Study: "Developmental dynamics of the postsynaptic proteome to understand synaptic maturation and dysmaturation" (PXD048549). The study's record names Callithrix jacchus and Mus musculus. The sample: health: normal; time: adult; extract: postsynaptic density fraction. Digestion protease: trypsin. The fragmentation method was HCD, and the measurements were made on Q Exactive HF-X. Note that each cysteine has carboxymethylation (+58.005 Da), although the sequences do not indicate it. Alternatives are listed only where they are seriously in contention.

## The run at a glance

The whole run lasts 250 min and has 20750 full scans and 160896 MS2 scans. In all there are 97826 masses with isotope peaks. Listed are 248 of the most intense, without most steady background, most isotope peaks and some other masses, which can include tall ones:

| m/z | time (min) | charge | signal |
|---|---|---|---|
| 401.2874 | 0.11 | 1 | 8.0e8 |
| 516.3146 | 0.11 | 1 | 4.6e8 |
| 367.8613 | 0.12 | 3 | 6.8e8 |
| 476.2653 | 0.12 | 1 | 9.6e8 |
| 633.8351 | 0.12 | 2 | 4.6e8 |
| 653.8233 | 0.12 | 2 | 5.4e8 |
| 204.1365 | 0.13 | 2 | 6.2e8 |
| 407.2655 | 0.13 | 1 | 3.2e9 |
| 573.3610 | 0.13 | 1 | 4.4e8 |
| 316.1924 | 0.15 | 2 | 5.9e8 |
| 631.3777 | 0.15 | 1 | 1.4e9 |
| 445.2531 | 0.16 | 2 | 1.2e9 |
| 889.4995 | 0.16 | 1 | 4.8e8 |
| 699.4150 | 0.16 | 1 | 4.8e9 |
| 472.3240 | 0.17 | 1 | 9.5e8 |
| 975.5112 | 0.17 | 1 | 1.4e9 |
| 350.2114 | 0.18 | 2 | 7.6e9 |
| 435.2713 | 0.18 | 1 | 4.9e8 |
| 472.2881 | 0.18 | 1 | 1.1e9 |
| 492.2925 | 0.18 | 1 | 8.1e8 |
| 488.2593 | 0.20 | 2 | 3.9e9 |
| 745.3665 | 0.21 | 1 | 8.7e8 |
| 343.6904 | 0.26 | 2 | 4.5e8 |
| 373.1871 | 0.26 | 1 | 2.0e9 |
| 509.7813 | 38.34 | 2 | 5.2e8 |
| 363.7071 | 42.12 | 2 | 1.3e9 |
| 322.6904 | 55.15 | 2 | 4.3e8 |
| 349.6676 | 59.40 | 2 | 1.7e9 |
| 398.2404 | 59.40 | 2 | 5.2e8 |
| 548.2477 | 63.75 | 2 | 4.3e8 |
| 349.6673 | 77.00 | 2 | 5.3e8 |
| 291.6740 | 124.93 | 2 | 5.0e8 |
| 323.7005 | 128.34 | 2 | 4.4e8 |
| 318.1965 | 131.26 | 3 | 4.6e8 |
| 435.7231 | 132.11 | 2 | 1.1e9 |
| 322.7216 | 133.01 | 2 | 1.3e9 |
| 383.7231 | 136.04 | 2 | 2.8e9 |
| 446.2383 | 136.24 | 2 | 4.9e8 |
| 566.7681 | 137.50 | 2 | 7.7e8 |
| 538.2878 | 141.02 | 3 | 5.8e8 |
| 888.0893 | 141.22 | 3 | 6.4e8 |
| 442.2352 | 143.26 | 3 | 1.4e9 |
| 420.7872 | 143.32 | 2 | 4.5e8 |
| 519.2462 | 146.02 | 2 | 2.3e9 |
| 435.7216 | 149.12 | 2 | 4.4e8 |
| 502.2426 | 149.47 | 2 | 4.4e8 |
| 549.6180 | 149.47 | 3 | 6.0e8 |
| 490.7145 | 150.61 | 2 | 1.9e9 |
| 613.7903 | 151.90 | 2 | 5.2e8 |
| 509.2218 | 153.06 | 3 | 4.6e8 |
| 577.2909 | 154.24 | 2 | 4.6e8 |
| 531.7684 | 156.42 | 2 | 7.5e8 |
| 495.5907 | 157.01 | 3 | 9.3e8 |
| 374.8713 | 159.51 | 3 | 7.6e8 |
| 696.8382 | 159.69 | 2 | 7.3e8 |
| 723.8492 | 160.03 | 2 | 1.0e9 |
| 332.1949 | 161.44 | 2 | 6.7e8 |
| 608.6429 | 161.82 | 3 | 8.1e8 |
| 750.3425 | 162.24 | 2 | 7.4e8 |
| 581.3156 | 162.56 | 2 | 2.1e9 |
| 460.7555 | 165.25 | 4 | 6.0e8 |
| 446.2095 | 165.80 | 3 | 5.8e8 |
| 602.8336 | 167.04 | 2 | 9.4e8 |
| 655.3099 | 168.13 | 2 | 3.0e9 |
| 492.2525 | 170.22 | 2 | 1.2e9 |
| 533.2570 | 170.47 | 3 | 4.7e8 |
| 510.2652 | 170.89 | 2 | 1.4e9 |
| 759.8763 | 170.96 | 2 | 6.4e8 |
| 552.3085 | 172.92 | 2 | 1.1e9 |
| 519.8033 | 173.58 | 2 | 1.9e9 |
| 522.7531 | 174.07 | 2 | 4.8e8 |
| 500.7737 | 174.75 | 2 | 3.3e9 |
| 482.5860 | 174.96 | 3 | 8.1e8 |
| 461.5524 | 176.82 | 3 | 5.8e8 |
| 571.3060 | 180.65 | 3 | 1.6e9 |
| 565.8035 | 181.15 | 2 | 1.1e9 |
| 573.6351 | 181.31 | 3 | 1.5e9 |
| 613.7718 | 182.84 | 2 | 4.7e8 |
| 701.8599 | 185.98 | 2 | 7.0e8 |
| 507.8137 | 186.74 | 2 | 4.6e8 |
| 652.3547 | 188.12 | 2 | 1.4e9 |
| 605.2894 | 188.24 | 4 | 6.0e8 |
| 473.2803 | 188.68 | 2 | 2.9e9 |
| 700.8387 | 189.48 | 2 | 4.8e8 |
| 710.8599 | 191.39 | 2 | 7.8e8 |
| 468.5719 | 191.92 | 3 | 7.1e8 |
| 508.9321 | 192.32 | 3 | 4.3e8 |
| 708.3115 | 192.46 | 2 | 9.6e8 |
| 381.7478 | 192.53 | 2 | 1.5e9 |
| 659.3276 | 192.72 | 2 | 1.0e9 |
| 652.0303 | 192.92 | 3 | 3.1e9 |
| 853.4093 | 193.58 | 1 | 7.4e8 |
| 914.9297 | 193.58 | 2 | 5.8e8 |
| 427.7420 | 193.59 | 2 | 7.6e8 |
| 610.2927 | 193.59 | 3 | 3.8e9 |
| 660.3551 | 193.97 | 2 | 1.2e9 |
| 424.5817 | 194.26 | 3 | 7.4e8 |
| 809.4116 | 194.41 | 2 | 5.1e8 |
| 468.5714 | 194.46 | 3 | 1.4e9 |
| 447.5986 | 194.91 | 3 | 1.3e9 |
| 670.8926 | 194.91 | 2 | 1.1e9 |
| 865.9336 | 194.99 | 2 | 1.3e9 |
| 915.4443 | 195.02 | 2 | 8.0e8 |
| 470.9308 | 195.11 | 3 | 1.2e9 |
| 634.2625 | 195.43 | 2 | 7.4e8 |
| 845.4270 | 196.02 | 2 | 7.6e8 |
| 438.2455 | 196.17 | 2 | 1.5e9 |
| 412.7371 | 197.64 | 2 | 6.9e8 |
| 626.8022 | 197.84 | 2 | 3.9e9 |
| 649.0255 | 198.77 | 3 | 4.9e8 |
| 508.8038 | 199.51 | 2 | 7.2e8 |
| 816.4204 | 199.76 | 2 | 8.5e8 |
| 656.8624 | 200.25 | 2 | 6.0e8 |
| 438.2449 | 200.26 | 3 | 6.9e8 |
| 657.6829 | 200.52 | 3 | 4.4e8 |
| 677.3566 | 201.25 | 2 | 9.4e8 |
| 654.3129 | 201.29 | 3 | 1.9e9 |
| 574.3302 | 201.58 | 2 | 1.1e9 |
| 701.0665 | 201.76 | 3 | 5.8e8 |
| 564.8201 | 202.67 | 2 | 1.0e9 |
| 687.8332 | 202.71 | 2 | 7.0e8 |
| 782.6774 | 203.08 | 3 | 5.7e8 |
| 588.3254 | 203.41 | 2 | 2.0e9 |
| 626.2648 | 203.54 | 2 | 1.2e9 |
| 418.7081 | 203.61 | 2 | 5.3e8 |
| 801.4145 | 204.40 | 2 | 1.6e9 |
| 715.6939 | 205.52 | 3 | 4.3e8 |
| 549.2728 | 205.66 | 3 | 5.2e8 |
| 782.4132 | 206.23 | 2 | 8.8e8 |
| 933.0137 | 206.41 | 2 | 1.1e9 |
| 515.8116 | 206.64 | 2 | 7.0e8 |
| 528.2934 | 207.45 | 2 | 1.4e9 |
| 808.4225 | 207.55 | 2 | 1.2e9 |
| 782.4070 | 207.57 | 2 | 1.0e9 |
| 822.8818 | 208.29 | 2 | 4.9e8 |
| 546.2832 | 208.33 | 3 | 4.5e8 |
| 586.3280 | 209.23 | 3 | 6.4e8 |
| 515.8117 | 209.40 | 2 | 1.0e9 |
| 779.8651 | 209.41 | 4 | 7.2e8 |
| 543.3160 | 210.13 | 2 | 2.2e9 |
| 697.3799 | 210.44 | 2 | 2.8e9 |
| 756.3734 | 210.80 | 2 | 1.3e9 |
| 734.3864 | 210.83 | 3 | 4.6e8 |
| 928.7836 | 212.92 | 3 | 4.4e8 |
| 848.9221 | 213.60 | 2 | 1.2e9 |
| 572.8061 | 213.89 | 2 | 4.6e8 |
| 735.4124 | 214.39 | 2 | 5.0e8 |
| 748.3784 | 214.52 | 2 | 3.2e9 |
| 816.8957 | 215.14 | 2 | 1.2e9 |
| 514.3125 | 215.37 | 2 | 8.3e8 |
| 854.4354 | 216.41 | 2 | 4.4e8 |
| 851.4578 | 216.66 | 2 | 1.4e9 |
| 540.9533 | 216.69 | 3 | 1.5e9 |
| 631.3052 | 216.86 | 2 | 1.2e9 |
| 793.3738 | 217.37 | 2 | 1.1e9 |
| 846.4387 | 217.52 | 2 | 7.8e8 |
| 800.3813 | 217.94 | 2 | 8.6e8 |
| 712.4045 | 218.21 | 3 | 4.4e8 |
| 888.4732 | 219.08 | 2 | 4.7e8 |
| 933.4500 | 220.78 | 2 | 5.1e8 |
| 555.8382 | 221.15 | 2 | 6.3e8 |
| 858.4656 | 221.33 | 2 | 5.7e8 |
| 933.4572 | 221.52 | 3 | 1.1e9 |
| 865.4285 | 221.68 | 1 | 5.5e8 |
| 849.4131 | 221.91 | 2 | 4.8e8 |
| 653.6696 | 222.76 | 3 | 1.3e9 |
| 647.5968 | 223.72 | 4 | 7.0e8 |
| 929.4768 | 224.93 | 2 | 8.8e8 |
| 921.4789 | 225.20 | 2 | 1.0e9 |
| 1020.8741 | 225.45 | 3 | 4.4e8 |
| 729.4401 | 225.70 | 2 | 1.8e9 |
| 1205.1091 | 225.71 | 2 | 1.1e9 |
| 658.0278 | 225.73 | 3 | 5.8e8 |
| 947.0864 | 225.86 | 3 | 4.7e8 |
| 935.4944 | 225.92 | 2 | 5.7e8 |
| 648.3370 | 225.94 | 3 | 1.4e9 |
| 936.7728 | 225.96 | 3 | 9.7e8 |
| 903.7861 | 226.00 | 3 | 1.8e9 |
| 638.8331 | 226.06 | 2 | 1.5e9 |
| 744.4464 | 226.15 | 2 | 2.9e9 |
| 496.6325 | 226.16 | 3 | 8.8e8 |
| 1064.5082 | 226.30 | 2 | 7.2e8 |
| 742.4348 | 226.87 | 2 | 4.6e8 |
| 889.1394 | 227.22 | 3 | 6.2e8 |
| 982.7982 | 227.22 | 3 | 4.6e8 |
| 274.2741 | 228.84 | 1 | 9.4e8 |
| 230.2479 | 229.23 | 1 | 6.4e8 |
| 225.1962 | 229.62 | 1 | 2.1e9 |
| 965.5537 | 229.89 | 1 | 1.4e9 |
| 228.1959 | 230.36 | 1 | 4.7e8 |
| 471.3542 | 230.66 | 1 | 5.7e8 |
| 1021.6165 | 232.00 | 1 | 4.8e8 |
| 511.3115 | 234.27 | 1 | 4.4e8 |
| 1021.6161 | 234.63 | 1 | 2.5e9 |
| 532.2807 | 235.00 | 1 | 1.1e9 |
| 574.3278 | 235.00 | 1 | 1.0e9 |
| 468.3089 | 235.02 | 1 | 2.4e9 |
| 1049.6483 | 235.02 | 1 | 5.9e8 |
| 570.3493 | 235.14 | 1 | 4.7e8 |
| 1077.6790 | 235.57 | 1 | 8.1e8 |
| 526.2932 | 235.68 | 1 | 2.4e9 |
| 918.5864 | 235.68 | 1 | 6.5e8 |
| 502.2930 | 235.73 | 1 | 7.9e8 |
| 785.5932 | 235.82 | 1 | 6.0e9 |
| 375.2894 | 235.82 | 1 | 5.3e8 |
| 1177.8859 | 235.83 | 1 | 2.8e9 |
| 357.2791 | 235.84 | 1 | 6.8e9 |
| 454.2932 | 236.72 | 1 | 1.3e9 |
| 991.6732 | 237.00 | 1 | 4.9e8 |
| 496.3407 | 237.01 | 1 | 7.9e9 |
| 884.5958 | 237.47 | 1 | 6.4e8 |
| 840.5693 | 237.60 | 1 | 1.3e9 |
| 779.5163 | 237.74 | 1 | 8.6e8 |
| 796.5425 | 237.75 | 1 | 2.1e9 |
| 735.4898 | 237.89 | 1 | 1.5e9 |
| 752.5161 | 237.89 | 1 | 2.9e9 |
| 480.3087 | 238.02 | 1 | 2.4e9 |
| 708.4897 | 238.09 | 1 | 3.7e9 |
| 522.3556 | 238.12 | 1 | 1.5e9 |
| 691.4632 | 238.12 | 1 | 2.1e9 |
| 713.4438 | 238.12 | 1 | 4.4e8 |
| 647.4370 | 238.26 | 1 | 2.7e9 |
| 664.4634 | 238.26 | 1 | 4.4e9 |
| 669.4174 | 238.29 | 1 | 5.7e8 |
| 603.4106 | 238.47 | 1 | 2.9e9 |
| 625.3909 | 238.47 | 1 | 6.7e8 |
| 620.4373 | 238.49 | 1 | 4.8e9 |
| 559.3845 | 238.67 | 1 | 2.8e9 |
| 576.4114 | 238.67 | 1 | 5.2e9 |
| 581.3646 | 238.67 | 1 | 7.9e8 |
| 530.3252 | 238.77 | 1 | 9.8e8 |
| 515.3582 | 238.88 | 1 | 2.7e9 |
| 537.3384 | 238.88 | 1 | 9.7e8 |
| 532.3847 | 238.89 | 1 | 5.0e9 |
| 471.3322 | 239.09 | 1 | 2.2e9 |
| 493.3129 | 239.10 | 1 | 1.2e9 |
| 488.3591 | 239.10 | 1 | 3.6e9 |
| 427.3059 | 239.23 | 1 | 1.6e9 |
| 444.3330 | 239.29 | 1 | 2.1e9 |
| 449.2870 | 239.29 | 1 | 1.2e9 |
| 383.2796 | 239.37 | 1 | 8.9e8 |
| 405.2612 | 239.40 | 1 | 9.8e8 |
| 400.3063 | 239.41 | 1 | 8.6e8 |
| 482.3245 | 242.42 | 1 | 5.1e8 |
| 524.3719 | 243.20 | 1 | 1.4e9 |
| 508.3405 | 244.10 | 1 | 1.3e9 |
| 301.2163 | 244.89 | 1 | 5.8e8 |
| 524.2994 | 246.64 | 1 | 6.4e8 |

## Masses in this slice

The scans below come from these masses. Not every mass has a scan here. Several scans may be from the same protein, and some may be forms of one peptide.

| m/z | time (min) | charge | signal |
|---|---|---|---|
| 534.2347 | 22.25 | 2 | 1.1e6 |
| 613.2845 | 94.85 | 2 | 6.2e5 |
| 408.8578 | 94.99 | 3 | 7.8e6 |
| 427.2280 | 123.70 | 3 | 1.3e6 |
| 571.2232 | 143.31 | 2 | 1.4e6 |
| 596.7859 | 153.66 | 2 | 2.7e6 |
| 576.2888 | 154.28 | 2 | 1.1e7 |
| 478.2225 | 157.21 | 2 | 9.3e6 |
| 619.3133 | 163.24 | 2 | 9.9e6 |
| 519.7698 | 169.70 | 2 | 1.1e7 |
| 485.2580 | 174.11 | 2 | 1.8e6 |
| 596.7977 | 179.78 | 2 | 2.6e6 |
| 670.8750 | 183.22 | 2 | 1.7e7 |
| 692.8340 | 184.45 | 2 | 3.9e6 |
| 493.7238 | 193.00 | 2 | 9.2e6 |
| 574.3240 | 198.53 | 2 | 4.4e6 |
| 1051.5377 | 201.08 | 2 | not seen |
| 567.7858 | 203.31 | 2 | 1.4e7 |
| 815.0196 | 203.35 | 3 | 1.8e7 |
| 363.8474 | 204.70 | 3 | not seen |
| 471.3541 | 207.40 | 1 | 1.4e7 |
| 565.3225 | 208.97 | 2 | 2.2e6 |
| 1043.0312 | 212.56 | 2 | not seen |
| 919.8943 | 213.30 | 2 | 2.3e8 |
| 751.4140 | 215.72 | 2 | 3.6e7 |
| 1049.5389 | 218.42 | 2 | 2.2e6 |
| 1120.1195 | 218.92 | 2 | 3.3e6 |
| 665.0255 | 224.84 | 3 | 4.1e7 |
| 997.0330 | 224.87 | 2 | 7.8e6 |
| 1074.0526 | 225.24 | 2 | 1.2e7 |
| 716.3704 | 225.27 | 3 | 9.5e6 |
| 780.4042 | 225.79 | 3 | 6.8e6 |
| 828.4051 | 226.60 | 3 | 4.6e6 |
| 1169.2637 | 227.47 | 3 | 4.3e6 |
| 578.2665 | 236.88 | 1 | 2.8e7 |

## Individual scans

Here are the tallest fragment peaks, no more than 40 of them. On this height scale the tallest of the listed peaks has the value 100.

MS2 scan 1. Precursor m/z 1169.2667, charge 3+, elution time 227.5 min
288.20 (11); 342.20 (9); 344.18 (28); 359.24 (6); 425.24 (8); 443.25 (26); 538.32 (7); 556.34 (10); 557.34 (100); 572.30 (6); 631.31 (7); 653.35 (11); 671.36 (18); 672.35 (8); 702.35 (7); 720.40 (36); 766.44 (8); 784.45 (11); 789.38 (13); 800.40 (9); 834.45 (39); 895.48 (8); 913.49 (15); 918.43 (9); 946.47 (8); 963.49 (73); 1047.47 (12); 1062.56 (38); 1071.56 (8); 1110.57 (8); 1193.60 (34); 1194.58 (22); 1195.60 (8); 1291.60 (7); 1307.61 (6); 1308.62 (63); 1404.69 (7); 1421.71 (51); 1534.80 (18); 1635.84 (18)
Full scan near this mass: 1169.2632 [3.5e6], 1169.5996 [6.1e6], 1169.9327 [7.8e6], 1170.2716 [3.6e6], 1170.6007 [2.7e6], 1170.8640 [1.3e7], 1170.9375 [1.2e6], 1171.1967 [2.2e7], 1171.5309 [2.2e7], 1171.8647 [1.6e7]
Sequence: TLEVLDLEGTGLTNQSAQTLLDMVENYPTALR, probability 0.99
Marked peaks:
mz,ion
557.34,y5
963.49,y8
1308.62,y11
1421.71,y12
834.45,y7
1062.56,y9
720.40,y6
1193.60,y10
344.18,b3
443.25,b4
1635.84,y14
671.36,b6
1534.80,y13
913.49,b8
653.35,b6-H2O
288.20,y2
784.45,b7
556.34,b5
342.20,int LEV
425.24,b4-H2O
1071.56,b10
1110.57,b11-H2O
946.47,y8-NH3
895.48,b8-H2O
1291.60,y11-NH3
702.35,y12-H2O^2
538.32,b5-H2O
1404.69,y12-NH3
359.24,y3

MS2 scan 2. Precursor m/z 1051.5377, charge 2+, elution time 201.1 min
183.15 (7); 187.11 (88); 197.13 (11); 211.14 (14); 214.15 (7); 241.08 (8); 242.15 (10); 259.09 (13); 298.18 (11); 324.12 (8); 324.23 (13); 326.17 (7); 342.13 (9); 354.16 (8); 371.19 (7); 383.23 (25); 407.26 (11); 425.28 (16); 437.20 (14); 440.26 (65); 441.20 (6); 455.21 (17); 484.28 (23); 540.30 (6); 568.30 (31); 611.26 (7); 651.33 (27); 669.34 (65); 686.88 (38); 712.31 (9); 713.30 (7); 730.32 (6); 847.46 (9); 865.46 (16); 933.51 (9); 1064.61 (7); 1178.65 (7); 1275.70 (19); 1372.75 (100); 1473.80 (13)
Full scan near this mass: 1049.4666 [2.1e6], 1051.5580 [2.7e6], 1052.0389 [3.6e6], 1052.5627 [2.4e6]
Sequence: QLEEETPPGGPLTEALPPAR, probability 0.90
Marked peaks:
mz,ion
1372.75,y14
440.26,y4
686.88,y14^2
1275.70,y13
1473.80,y15
242.15,b2
712.31,b6-H2O
354.16,b3-NH3
371.19,b3
1064.61,y10
1178.65,y12
214.15,a2
713.30,b6-NH3
611.26,b5-H2O
730.32,b6

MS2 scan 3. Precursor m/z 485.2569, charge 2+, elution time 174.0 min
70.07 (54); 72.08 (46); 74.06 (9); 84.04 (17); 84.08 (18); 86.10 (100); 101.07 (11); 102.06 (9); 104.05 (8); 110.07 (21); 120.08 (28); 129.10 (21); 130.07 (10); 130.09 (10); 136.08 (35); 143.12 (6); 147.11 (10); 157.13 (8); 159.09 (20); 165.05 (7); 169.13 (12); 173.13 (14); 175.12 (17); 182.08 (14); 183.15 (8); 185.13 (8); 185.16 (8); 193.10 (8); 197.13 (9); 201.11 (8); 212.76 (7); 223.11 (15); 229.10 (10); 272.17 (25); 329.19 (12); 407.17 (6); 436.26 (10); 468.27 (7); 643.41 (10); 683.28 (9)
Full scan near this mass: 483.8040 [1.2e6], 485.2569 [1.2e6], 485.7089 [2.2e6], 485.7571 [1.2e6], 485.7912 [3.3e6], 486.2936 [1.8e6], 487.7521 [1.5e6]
Sequence: KAEAFQLY, probability 0.40; or other, probability 0.60
Marked peaks:
mz,ion
86.10,imm L/I
136.08,imm Y
120.08,imm F
84.08,imm K-NH3
84.04,imm E-H2O
182.08,y1
101.07,imm Q
102.06,imm E

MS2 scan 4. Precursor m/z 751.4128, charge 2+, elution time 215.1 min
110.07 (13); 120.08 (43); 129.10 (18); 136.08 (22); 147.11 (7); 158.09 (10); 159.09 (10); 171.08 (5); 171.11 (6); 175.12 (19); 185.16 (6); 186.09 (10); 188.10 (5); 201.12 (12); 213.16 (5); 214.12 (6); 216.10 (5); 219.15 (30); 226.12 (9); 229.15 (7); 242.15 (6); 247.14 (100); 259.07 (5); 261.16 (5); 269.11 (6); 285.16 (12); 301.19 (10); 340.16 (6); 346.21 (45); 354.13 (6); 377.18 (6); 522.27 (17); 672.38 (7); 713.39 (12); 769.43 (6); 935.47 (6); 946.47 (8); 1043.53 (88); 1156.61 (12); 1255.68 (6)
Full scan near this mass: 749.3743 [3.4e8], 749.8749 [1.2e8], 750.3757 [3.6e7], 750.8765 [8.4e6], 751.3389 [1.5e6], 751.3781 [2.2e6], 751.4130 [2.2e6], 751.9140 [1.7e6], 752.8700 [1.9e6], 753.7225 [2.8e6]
Sequence: VFVLPCIQQIQR, probability 0.99
Marked peaks:
mz,ion
247.14,b2
1043.53,y8
346.21,b3
120.08,imm F
219.15,a2
175.12,y1
522.27,y8^2
1156.61,y9
158.09,y1-NH3
946.47,y7
672.38,y5
242.15,int IQ
185.16,int VL-CO
1255.68,y10
213.16,int VL
259.07,int PC

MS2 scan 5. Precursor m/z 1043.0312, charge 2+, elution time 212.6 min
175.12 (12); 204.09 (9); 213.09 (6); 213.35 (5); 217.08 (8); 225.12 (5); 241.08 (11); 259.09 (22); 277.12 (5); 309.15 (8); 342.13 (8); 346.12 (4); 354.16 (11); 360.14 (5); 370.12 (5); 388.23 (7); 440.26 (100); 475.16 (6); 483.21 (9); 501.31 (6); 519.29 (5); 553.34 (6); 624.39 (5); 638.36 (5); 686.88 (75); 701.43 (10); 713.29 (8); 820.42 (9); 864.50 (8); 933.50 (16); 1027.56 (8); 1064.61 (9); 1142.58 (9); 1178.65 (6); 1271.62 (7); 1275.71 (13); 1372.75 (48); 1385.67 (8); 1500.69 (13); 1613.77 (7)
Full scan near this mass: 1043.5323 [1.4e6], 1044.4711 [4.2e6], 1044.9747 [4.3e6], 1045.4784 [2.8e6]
Compared with scan 2, the neutral mass is about 17.01 Da lighter. The peaks in common include scan 2's y4, y10, y12, y13, y14 and y14^2.
Sequence: (-17.03)-QLEEETPPGGPLTEALPPAR, probability 0.99
Marked peaks:
mz,ion
440.26,y4
686.88,y14^2
1372.75,y14
259.09,int EE
1275.71,y13
175.12,y1
241.08,int EE-H2O
354.16,b3
1064.61,y10
483.21,b4
713.29,b6
309.15,int PPGG
342.13,int EET-H2O
1178.65,y12
553.34,y5
519.29,int PPGGPL
225.12,b2
624.39,y6
360.14,int EET
638.36,y13^2

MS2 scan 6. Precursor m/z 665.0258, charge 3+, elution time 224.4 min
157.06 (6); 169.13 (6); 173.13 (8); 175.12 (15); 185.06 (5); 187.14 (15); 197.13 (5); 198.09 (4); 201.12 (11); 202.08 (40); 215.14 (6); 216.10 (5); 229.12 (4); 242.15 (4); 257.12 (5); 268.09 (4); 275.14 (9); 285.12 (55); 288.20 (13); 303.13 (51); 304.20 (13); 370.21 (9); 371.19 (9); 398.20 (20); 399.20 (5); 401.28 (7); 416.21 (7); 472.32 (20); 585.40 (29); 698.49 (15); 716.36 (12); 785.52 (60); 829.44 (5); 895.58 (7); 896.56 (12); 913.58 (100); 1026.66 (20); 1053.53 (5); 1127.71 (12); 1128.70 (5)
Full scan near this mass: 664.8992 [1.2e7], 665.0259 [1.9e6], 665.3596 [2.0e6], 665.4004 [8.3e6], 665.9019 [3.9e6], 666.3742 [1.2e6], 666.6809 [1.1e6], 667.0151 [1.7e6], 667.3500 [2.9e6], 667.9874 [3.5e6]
Sequence: VTGEVLDILSHLPESVER, probability 0.90
Marked peaks:
mz,ion
175.12,y1
716.36,y6
201.12,b2
173.13,a2
829.44,y7
1053.53,y9

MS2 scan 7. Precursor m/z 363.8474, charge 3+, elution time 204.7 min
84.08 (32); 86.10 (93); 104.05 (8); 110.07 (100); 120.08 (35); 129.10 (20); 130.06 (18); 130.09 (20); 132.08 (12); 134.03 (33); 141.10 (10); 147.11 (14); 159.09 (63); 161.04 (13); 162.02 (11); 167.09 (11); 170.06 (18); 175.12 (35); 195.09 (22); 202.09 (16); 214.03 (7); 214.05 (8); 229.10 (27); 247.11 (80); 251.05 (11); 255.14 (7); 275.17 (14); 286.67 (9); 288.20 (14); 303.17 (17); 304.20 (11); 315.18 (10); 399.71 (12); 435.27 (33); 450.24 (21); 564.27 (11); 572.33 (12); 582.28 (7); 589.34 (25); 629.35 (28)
Sequence: CIWGHFLR, probability 0.99
Marked peaks:
mz,ion
110.07,imm H
86.10,imm L/I
247.11,a2
159.09,imm W
120.08,imm F
175.12,y1
134.03,a1
435.27,y3
629.35,y5
195.09,int GH
288.20,y2
572.33,y4
399.71,y6-NH3^2
167.09,int GH-CO
315.18,y5^2
286.67,y4^2

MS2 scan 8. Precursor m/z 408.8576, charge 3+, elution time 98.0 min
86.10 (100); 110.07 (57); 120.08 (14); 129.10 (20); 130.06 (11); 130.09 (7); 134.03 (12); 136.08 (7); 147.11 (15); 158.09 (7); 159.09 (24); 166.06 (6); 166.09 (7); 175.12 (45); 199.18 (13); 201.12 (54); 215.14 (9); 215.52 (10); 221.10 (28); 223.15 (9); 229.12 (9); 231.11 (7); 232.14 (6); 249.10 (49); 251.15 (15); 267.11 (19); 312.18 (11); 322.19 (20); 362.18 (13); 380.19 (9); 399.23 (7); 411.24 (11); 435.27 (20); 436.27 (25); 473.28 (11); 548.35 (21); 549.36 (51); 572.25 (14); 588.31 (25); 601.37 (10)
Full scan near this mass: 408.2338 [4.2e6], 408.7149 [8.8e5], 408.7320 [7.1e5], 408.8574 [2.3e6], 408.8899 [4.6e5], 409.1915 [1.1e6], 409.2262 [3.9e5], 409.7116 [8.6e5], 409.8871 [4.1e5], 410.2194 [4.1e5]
Sequence: HLESWCVHR, probability 0.99
Marked peaks:
mz,ion
86.10,imm L/I
110.07,imm H
175.12,y1
159.09,imm W
251.15,b2
572.25,y4
362.18,b3-H2O
312.18,y2
411.24,y3
223.15,a2
380.19,b3
158.09,y1-NH3

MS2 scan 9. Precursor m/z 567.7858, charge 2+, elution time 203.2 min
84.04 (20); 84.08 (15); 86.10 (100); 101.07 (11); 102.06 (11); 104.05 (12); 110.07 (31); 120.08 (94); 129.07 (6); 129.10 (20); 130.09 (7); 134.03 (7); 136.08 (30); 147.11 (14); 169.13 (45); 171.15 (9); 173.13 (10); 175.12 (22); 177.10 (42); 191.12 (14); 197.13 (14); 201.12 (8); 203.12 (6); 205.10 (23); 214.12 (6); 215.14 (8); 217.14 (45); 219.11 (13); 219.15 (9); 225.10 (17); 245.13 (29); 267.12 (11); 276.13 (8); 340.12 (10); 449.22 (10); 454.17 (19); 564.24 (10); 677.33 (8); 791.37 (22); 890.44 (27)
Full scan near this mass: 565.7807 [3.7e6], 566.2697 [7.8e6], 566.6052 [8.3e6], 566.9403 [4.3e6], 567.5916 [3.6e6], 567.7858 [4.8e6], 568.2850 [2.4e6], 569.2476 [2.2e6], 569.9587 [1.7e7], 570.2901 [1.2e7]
Sequence: LMVNLDCIR, probability 0.99
Marked peaks:
mz,ion
86.10,imm L/I
217.14,a2
245.13,b2
890.44,y7
175.12,y1
791.37,y6
104.05,imm M
449.22,y3
564.24,y4
677.33,y5

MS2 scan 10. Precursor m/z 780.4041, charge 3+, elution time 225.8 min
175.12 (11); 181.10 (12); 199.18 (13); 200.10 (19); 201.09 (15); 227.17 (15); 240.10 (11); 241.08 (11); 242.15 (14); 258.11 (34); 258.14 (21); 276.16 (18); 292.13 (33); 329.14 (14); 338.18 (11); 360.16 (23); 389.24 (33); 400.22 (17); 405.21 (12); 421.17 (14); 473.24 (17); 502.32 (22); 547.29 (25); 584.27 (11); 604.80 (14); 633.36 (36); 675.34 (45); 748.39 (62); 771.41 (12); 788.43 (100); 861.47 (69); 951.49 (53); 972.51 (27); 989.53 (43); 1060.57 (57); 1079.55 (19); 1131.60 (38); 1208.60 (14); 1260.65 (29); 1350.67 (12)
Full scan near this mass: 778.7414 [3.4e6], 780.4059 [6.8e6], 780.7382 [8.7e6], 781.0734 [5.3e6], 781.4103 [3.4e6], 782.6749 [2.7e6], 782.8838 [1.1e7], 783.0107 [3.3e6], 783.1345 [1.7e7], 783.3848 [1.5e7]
Sequence: KAEAFQLYQEAAQLDMLLEK, probability 0.99
Marked peaks:
mz,ion
788.43,b7
861.47,y7
748.39,y6
1060.57,y9
951.49,b8
675.34,b6
989.53,y8
1131.60,y10
633.36,y5
258.11,int QE
292.13,int YQ
389.24,y3
1260.65,y11
972.51,y8-NH3
547.29,b5
360.16,int LDM
502.32,y4
258.14,y2-H2O
200.10,int AQ
1079.55,b9
400.22,b4
473.24,int LDML
201.09,int AE
227.17,int LL
604.80,b10^2
242.15,int QL
421.17,int YQE
329.14,int QEA
1208.60,b10
199.18,int LL-CO
1350.67,b12
771.41,b7-NH3
405.21,int QLY
338.18,b6^2
240.10,int QE-H2O

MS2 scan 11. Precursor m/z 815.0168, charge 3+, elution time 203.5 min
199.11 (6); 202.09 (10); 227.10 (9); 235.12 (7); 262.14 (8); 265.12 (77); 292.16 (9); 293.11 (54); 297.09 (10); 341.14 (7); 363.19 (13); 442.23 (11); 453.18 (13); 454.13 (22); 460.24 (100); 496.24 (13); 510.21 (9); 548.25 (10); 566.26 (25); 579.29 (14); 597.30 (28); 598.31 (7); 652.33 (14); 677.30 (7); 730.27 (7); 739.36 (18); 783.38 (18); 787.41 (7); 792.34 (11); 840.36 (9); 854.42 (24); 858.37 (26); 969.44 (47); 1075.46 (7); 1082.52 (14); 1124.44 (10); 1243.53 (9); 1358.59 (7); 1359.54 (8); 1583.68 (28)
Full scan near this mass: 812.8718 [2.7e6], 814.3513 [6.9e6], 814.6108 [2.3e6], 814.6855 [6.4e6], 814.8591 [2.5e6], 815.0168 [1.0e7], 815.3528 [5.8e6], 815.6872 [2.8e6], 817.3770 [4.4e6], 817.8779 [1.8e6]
Sequence: YECYKLPENCLDAWHPSEK as its M+2 isotope, probability 0.95
Marked peaks:
mz,ion
460.24,y4
265.12,a2
293.11,b2
969.44,y8
597.30,y5
1583.68,y13
858.37,b6
566.26,int CYKL
854.42,y7
454.13,b3
783.38,y6
579.29,y5-H2O
1082.52,y9
453.18,int CYK
363.19,y3
792.34,y13^2
442.23,y4-H2O
510.21,int DAWH
292.16,int YK
840.36,b6-H2O
1243.53,y10
227.10,int PE
730.27,int PENCLD
235.12,int HP
341.14,int PEN
199.11,int PE-CO

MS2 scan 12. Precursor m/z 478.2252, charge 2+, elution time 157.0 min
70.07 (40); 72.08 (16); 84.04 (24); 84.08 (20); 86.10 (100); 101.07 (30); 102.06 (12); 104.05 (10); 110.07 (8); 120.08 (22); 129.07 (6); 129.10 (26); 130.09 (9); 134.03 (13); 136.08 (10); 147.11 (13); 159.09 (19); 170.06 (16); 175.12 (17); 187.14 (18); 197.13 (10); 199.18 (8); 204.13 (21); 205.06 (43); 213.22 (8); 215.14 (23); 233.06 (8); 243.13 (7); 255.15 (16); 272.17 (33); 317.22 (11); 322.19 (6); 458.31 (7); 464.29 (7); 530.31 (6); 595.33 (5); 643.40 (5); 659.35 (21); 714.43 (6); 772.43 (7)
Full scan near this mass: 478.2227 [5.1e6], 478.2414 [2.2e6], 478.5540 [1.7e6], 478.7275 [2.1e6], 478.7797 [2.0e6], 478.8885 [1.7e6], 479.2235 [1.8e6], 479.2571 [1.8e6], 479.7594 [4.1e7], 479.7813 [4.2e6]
Sequence: ACQMFLGK, probability 0.95
Marked peaks:
mz,ion
86.10,imm L/I
205.06,a2
101.07,imm Q
129.10,y1-H2O
84.04,imm Q-NH3
120.08,imm F
204.13,y2
84.08,imm K-NH3
147.11,y1
317.22,y3
104.05,imm M
130.09,y1-NH3
233.06,b2
464.29,y4
595.33,y5

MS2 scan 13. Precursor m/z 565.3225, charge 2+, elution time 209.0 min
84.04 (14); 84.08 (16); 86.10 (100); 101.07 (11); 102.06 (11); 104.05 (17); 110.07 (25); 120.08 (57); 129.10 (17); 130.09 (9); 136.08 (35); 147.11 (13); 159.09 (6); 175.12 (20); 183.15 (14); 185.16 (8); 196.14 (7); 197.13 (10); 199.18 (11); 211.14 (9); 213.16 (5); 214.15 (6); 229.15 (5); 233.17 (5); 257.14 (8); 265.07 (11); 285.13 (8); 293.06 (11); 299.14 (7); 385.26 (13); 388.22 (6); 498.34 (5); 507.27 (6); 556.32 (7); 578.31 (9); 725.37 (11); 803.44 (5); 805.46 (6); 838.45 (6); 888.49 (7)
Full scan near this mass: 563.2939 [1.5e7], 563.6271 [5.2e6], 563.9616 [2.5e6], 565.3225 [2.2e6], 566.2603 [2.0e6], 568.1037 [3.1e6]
Sequence: QLDFQLPLR, probability 0.65; or other, probability 0.35
Marked peaks:
mz,ion
86.10,imm L/I
120.08,imm F
175.12,y1
84.04,imm Q-NH3
183.15,int LP-CO
385.26,y3
101.07,a1
211.14,int LP
556.32,p-H2O^2
888.49,y7
214.15,a2
498.34,y4

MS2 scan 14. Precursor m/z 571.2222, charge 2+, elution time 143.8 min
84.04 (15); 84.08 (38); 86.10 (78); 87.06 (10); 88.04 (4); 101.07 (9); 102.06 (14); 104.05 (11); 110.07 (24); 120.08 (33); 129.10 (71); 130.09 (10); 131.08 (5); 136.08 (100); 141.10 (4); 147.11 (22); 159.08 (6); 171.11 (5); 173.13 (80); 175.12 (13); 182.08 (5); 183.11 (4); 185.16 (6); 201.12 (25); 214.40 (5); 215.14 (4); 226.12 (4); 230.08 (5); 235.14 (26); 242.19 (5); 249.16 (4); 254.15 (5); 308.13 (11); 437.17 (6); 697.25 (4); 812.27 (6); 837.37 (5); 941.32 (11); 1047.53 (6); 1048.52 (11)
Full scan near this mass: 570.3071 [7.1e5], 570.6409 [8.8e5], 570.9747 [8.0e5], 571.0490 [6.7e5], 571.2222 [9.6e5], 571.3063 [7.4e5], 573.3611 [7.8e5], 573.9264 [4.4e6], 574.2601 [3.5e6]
Sequence: SLEDCVECK, probability 0.99
Marked peaks:
mz,ion
173.13,a2
86.10,imm L/I
129.10,y1-H2O
84.08,imm K-NH3
201.12,b2
147.11,y1
84.04,imm E-H2O
102.06,imm E
308.13,y2
941.32,y7
130.09,y1-NH3
812.27,y6
437.17,y3
697.25,y5
88.04,imm D
183.11,b2-H2O

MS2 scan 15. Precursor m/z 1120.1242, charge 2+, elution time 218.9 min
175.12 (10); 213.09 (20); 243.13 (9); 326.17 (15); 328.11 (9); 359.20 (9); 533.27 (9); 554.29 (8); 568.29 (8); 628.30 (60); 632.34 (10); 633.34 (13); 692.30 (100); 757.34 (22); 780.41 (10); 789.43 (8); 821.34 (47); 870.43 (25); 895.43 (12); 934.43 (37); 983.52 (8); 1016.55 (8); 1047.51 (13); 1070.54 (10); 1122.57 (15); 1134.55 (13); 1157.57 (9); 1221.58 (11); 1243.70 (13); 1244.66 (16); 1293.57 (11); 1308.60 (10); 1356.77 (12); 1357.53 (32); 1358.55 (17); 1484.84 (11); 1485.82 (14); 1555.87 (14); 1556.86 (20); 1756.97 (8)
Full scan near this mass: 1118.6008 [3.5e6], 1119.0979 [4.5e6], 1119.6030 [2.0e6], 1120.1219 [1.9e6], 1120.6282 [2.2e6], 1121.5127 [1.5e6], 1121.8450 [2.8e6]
Sequence: ALAGATSLAQLNLNLGVVSSPSR, probability 0.60; or other, probability 0.40
Marked peaks:
mz,ion
632.34,y6
175.12,y1
359.20,y3
533.27,y5
983.52,y20-H2O^2
554.29,b7-H2O

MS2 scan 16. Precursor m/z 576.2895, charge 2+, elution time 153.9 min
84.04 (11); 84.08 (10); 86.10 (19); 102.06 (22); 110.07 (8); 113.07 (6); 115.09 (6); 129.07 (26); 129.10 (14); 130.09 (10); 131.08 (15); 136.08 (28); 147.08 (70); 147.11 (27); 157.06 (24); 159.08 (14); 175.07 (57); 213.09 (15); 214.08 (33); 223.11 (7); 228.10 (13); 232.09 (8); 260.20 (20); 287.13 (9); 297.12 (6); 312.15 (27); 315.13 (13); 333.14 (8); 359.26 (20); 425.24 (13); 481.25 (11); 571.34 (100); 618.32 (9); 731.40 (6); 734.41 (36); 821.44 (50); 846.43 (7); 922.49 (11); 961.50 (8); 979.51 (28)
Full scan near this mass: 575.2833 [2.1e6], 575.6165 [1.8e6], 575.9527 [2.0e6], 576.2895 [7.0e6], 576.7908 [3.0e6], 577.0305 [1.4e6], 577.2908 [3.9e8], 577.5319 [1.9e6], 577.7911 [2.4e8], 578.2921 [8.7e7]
Sequence: AAYDIEVNTR, probability 0.90
Marked peaks:
mz,ion
136.08,imm Y
102.06,imm E
86.10,imm L/I
84.04,imm E-H2O
618.32,y5
846.43,y7
115.09,a2
731.40,y6

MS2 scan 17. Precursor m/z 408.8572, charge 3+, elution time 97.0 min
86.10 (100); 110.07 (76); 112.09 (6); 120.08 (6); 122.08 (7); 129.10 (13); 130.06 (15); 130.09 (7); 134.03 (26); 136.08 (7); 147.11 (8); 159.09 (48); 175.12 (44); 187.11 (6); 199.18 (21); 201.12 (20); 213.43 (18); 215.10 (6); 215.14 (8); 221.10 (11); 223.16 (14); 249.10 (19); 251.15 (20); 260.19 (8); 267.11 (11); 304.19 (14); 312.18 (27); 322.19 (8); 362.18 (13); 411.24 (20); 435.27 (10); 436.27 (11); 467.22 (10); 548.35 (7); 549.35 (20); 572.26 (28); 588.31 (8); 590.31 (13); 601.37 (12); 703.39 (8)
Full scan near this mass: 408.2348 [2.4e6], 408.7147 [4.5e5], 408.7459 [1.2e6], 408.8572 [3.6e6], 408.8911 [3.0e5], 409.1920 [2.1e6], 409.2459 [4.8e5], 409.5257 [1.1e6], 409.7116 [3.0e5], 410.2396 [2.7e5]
The same precursor as scan 8. The peaks in common include that scan's b2, y1, y2, y3 and y4.
Sequence: HLESWCVHR, probability 0.99
Marked peaks:
mz,ion
86.10,imm L/I
110.07,imm H
159.09,imm W
175.12,y1
572.26,y4
312.18,y2
411.24,y3
251.15,b2
223.16,a2
362.18,b3-H2O
467.22,b4
112.09,imm R-NH3

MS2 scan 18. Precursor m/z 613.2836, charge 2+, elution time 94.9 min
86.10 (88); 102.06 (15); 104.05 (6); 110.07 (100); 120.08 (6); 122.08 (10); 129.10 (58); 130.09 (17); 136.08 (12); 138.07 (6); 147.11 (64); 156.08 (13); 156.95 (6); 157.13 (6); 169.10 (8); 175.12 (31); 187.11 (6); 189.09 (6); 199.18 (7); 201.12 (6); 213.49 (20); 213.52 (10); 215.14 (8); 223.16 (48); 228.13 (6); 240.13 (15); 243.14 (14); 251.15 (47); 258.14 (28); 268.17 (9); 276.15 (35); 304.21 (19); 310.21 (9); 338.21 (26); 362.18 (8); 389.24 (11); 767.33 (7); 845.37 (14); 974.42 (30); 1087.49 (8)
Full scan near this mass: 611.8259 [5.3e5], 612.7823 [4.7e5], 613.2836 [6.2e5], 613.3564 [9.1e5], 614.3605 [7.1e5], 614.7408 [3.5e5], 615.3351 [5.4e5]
Sequence: HLESWCVHR as its M+1 isotope, probability 0.98
Marked peaks:
mz,ion
110.07,imm H
86.10,imm L/I
223.16,a2
251.15,b2
175.12,y1
974.42,y7
102.06,imm E
243.14,int LE
845.37,y6
1087.49,y8
362.18,b3-H2O
215.14,int LE-CO

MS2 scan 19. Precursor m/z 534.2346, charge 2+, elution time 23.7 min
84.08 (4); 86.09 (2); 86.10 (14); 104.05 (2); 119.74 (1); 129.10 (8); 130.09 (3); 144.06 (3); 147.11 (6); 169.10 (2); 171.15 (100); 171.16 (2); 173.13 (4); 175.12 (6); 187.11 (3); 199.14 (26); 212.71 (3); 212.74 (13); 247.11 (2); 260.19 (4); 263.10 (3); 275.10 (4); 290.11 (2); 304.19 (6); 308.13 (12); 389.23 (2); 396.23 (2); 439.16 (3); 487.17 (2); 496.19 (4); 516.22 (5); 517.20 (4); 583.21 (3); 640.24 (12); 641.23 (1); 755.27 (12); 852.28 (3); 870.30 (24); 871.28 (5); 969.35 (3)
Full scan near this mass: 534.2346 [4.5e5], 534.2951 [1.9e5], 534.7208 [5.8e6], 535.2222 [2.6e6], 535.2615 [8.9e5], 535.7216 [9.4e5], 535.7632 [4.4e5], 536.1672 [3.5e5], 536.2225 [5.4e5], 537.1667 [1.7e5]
Sequence: VVDNGSGMCK, probability 0.85; or other, probability 0.15
Marked peaks:
mz,ion
171.15,a2
199.14,b2
640.24,y6
308.13,y2
129.10,y1-H2O
147.11,y1
84.08,imm K-NH3
496.19,y4
583.21,y5
439.16,y3
852.28,y8-NH3
130.09,y1-NH3
290.11,y2-H2O
104.05,imm M

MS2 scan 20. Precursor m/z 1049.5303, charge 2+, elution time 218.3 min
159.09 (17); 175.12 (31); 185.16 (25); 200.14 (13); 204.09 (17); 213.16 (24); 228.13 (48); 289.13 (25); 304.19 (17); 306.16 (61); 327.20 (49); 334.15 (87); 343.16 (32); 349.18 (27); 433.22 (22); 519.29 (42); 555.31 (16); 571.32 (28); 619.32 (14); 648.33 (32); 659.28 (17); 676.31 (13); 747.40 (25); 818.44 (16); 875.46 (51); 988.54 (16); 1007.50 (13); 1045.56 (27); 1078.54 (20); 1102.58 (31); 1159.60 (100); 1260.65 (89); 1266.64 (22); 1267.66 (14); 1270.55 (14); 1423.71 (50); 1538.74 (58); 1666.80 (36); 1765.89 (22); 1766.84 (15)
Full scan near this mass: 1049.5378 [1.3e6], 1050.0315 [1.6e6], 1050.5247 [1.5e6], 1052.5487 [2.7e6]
Sequence: VLNLDYNPLGDHVAGM(+15.99)LAVA, probability 0.80; or other, probability 0.20
Marked peaks:
mz,ion
327.20,b3
648.33,y7
747.40,y8
185.16,a2
213.16,b2
1266.64,y13
555.31,b5

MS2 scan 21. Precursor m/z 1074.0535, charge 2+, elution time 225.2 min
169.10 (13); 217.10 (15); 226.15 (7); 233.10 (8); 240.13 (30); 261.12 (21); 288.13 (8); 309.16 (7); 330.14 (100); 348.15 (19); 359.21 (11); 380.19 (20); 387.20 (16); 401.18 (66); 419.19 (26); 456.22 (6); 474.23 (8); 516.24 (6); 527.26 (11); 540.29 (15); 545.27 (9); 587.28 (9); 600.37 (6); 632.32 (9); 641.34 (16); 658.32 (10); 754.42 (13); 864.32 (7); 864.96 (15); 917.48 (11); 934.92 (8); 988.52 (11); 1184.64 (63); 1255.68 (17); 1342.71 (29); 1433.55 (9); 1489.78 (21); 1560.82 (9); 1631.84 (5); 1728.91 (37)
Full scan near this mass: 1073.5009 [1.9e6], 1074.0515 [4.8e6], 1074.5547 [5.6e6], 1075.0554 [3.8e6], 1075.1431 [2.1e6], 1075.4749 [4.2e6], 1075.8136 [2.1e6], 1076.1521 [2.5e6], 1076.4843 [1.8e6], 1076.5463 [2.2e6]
Sequence: (+42.01)-AFSAPAAFSAPVAYLTHQQK, probability 0.99
Marked peaks:
mz,ion
330.14,b3-H2O
401.18,b4-H2O
1184.64,y10
1728.91,y16
240.13,int APA
1342.71,y12
419.19,b4
261.12,b2
1489.78,y13
348.15,b3
1255.68,y11
641.34,y5
387.20,int PAAF
864.96,y16^2
540.29,y4
754.42,y6
169.10,int AP
988.52,y8
917.48,y7
658.32,b7
1560.82,y14
587.28,b6
545.27,int PAAFSA
474.23,int PAAFS
516.24,b5
1631.84,y15

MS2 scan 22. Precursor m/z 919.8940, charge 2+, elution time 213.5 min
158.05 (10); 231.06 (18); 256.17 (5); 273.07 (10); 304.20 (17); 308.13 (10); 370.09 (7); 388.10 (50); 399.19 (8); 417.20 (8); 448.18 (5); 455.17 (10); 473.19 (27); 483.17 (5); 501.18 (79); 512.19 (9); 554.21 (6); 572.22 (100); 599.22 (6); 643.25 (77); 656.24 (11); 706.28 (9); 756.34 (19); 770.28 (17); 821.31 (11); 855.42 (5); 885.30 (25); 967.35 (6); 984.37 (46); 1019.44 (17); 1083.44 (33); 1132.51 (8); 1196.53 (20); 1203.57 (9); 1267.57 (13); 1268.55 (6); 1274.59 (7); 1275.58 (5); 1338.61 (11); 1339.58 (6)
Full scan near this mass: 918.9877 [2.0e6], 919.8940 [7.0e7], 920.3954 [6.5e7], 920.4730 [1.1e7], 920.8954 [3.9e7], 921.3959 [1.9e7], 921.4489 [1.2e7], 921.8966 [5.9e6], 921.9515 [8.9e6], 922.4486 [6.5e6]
Sequence: (+42.01)-DDDIAALVVDNGSGM(+15.99)CK, probability 0.99
Marked peaks:
mz,ion
572.22,b5
501.18,b4
643.25,b6
388.10,b3
984.37,y9
1083.44,y10
473.19,a4
885.30,y8
1196.53,y11
756.34,b7
231.06,int DD
1019.44,y10-CH4SO
770.28,y7
1267.57,y12
821.31,y8-CH4SO
656.24,y6
1338.61,y13
273.07,b2
308.13,y2
158.05,b1
1203.57,y12-CH4SO
706.28,y7-CH4SO
512.19,y4
370.09,b3-H2O
599.22,y5
554.21,b5-H2O
967.35,y9-NH3
483.17,b4-H2O
256.17,int IAA
855.42,b8
448.18,y4-CH4SO

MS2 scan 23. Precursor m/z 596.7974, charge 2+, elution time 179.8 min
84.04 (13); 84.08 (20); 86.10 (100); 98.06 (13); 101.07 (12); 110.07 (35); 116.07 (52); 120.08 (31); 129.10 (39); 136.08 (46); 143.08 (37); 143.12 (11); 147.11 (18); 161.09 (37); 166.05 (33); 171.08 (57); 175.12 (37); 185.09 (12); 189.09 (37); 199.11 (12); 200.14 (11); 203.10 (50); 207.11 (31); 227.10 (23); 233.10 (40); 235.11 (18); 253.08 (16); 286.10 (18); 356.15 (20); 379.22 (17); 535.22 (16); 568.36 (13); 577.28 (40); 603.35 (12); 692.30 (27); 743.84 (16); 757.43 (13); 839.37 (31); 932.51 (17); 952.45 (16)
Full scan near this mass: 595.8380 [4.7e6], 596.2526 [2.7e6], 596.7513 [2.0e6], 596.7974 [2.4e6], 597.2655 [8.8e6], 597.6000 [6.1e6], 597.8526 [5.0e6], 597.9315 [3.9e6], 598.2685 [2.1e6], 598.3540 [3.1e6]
Sequence: CVSELVIESR, probability 0.90
Marked peaks:
mz,ion
86.10,imm L/I
233.10,a2
175.12,y1
932.51,y8
84.04,imm E-H2O
603.35,y5

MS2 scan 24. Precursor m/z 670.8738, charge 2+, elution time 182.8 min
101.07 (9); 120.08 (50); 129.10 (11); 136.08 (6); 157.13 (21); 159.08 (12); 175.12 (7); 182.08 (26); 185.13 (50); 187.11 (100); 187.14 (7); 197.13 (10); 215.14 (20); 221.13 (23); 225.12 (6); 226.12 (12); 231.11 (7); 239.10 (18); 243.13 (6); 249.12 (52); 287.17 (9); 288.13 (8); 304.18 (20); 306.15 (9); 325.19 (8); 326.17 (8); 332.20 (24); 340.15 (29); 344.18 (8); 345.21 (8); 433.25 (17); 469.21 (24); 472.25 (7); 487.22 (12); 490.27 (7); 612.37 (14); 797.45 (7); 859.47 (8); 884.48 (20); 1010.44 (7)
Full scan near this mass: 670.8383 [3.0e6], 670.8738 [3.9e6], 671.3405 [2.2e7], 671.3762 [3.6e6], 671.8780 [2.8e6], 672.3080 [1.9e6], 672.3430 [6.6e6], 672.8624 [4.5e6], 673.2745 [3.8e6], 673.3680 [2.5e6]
Sequence: ELTLSANPGITPK, probability 0.90
Marked peaks:
mz,ion
215.14,a2
884.48,y9
612.37,y6
129.10,y1-H2O
326.17,b3-H2O
345.21,y3
344.18,b3
797.45,y8
225.12,b2-H2O
243.13,b2

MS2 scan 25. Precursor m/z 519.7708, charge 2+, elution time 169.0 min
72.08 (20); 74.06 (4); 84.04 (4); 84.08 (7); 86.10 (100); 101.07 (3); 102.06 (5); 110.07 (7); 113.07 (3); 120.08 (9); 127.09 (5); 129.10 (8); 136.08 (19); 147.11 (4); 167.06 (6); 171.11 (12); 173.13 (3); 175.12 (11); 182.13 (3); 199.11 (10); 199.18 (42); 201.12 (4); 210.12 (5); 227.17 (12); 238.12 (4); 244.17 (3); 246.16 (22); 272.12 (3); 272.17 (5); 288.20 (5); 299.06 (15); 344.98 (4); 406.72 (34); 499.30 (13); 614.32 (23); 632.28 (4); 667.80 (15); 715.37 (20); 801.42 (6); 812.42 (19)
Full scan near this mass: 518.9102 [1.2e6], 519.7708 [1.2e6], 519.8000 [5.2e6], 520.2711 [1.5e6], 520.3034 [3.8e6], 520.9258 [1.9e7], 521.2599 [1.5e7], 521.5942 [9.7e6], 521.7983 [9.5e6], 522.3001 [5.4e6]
Sequence: unidentified

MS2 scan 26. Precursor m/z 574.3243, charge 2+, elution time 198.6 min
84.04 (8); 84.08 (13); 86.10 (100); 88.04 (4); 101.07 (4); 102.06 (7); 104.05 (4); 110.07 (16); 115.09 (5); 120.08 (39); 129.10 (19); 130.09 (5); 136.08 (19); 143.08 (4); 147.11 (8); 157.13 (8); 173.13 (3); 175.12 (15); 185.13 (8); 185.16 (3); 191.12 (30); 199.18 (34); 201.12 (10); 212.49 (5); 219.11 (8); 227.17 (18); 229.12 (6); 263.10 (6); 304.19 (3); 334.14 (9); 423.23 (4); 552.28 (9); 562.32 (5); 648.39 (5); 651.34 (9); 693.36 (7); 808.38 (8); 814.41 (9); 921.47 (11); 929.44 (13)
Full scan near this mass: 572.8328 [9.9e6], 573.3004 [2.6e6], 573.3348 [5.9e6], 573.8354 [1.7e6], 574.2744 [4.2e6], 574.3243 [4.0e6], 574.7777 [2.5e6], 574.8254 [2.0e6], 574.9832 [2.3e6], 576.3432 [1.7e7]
Sequence: LLLDMGSGTIK, probability 0.99
Marked peaks:
mz,ion
86.10,imm L/I
199.18,a2
129.10,y1-H2O
227.17,b2
84.08,imm K-NH3
921.47,y9
808.38,y8
147.11,y1
693.36,y7
562.32,y6
130.09,y1-NH3
88.04,imm D
104.05,imm M

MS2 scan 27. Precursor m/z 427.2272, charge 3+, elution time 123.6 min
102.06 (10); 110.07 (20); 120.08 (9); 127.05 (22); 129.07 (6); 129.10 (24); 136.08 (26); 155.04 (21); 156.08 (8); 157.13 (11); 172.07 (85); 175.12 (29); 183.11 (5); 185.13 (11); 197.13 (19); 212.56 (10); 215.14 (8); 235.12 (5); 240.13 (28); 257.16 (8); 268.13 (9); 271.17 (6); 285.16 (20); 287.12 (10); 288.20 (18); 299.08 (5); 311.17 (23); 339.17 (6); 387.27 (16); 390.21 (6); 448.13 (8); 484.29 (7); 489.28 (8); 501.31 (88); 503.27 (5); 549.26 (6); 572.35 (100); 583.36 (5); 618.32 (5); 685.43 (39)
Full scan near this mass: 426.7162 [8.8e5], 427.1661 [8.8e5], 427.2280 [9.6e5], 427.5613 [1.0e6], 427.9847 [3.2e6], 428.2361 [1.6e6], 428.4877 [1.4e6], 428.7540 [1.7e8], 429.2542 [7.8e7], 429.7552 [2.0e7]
Sequence: KAAYDIEVNTR, probability 0.90
Marked peaks:
mz,ion
175.12,y1
136.08,imm Y
102.06,imm E
489.28,y4
271.17,b3
549.26,b5
390.21,y3
183.11,b2-NH3
618.32,y5

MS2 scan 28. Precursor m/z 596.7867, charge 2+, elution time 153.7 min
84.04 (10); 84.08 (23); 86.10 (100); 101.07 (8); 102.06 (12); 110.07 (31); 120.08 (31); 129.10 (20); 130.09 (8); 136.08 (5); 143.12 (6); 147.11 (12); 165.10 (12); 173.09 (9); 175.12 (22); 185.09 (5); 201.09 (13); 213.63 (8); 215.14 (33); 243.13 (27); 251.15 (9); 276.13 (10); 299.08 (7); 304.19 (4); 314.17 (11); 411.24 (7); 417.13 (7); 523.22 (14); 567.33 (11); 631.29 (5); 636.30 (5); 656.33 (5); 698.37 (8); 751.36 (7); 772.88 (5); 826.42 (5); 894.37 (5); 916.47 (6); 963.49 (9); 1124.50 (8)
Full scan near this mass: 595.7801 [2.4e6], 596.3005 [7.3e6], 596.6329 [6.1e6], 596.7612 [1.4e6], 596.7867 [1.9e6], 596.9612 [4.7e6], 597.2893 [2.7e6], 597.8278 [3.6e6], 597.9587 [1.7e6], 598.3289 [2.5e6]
Sequence: AEASGGLCGLTR, probability 0.35; or other, probability 0.65
Marked peaks:
mz,ion
86.10,imm L/I
175.12,y1
201.09,b2
102.06,imm E
84.04,imm E-H2O
173.09,a2

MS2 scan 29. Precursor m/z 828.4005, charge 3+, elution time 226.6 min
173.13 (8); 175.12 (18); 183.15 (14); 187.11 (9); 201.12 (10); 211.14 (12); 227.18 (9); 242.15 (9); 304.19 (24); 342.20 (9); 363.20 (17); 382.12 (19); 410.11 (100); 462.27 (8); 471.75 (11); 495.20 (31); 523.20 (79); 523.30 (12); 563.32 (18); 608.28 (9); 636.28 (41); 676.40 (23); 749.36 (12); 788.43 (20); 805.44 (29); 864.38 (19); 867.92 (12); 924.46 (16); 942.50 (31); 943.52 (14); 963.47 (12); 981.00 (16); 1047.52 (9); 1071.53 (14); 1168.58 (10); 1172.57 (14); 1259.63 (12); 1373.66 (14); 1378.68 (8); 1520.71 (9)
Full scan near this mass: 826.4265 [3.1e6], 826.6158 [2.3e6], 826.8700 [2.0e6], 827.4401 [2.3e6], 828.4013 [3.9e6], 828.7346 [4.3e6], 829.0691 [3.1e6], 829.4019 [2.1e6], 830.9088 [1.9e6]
Sequence: (-17.03)-QCHLLLDVFNSTEHELTVSTR, probability 0.99
Marked peaks:
mz,ion
410.11,b3
523.20,b4
636.28,b5
942.50,y8
495.20,a4
805.44,y7
676.40,y6
788.43,y7-NH3
864.38,b7
382.12,a3
563.32,y5
175.12,y1
363.20,y3
924.46,y16^2
981.00,y17^2
1373.66,y12
1071.53,y9
1172.57,y10
867.92,y15^2
1259.63,y11
963.47,b8
749.36,b6
471.75,y8^2
201.12,int TV
227.18,int LL
608.28,a5
342.20,int LLD
1520.71,y13
187.11,int VS
462.27,y4
173.13,int TV-CO

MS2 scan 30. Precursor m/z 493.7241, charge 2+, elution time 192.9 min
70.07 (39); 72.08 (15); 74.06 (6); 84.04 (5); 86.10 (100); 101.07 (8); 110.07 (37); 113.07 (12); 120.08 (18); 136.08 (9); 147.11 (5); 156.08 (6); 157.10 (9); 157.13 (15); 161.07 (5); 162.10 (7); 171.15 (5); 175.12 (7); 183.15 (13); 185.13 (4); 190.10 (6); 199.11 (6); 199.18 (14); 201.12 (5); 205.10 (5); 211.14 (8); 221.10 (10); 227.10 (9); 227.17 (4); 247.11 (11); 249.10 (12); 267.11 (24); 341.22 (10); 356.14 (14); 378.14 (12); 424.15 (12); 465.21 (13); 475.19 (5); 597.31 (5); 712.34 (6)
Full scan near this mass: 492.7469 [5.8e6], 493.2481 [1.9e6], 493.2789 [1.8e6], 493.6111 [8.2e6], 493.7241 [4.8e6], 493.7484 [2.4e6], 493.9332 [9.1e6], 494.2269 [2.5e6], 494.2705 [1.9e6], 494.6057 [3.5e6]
Sequence: LCDFGFAR, probability 0.80; or ICDFGFAR, probability 0.05
Marked peaks, assuming the first:
mz,ion
86.10,imm L/I
120.08,imm F
247.11,a2
175.12,y1
712.34,y6
597.31,y5

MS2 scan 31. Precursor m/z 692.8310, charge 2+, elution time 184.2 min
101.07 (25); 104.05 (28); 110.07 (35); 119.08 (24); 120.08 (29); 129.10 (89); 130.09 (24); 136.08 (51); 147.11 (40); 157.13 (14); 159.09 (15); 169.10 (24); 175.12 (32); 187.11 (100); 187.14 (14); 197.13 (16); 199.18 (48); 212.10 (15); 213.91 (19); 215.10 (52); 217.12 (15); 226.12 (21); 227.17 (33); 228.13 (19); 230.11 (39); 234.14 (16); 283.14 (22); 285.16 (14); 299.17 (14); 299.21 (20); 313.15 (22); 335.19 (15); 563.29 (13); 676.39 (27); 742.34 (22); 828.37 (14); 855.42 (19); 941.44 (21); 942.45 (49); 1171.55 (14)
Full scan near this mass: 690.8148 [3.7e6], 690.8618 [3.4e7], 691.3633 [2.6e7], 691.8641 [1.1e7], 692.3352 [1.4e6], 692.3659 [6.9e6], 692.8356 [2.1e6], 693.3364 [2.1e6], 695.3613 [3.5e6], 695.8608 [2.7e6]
Sequence: DVTQSLENYTSK, probability 0.90
Marked peaks:
mz,ion
187.11,a2
129.10,y1-H2O
215.10,b2
136.08,imm Y
147.11,y1
101.07,imm Q
130.09,y1-NH3
234.14,y2
217.12,y2-NH3
335.19,y3

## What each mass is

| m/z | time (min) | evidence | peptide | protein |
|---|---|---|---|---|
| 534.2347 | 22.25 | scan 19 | VVDNGSGMCK | Actb (or a close relative) |
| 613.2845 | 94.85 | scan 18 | HLESWCVHR as its M+1 isotope | NDUFB9 |
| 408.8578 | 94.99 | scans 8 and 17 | HLESWCVHR | NDUFB9 |
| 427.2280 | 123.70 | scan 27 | KAAYDIEVNTR | FLOT1 |
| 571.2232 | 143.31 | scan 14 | SLEDCVECK | Arhgap35 |
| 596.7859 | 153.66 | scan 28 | AEASGGLCGLTR (only a guess) | TARS2, if the peptide is right |
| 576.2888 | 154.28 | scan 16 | AAYDIEVNTR | FLOT1 |
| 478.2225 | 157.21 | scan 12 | ACQMFLGK | FLOT1 |
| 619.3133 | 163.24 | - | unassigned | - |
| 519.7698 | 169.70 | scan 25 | unassigned | - |
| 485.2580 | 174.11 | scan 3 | KAEAFQLY (only a guess) | FLOT1, if the peptide is right |
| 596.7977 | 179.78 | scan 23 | CVSELVIESR | NUP93 |
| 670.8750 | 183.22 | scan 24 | ELTLSANPGITPK | LRRC73 |
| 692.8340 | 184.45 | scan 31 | DVTQSLENYTSK | TRAPPC9 |
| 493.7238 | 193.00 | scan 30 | LCDFGFAR (I or L uncertain) | Cdkl5 (or a close relative) |
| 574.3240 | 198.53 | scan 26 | LLLDMGSGTIK | Nrxn3 (or a close relative) |
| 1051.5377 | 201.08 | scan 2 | QLEEETPPGGPLTEALPPAR | NDUFB9 |
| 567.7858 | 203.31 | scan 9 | LMVNLDCIR | Nrxn3 |
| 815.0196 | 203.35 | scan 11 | YECYKLPENCLDAWHPSEK as its M+2 isotope | NDUFB9 |
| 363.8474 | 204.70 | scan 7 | CIWGHFLR | Tmem94 |
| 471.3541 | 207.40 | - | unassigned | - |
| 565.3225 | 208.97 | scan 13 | QLDFQLPLR (uncertain) | TARS2 (or a close relative), if the peptide is right |
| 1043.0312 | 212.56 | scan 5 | (-17.03)-QLEEETPPGGPLTEALPPAR | NDUFB9 |
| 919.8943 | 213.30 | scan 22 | (+42.01)-DDDIAALVVDNGSGM(+15.99)CK | Actb |
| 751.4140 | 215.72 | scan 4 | VFVLPCIQQIQR | FLOT1 |
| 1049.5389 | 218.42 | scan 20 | VLNLDYNPLGDHVAGM(+15.99)LAVA (uncertain) | LRRC73, if the peptide is right |
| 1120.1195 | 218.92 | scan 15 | ALAGATSLAQLNLNLGVVSSPSR (uncertain) | LRRC73, if the peptide is right |
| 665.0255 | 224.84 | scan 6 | VTGEVLDILSHLPESVER | FLOT1 |
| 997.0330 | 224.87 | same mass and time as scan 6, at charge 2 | VTGEVLDILSHLPESVER | FLOT1 |
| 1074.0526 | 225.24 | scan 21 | (+42.01)-AFSAPAAFSAPVAYLTHQQK | NDUFB9 |
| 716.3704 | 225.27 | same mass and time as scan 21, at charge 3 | (+42.01)-AFSAPAAFSAPVAYLTHQQK | NDUFB9 |
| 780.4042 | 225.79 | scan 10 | KAEAFQLYQEAAQLDMLLEK | FLOT1 |
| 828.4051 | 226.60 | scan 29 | (-17.03)-QCHLLLDVFNSTEHELTVSTR | TRAPPC9 |
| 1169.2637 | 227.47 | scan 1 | TLEVLDLEGTGLTNQSAQTLLDMVENYPTALR | LRRC73 |
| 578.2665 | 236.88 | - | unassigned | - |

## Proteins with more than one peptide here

- Scans 1 and 24: 2 peptides of Leucine-rich repeat-containing protein 73 (LRRC73, F6YTC3). These scans cover residues 148-160 and 202-233 of its 316 residues. Scans 15 and 20 may belong here too.
- Scans 2, 5, 8, 11, 17, 18 and 21: 4 peptides of NADH dehydrogenase [ubiquinone] 1 beta subcomplex subunit 9 (NDUFB9, F6S3Y1). These scans cover residues 2-21, 32-40, 100-118 and 145-164 of its 185 residues.
- Scans 4, 6, 10, 12, 16 and 27: 6 peptides of Flotillin (FLOT1, F6PWD9). These scans cover residues 29-40, 84-91, 220-230, 341-360 and 393-410 of its 454 residues. Scan 3 may belong here too.
- Scans 9 and 26: 2 peptides of Neurexin-3 (Nrxn3, Q6P9K9, Mus musculus). These scans cover residues 519-529 and 745-753 of its 1571 residues. 1 of the peptides could also come from a close relative.
- Scans 19 and 22: 2 peptides of Actin, cytoplasmic 1 (Actb, P60710, Mus musculus). These scans cover residues 2-18 of its 375 residues. 1 of the peptides could also come from a close relative.
- Scans 29 and 31: 2 peptides of Trafficking protein particle complex subunit 9 (TRAPPC9, F6PQ29). These scans cover residues 502-513 and 903-923 of its 1148 residues.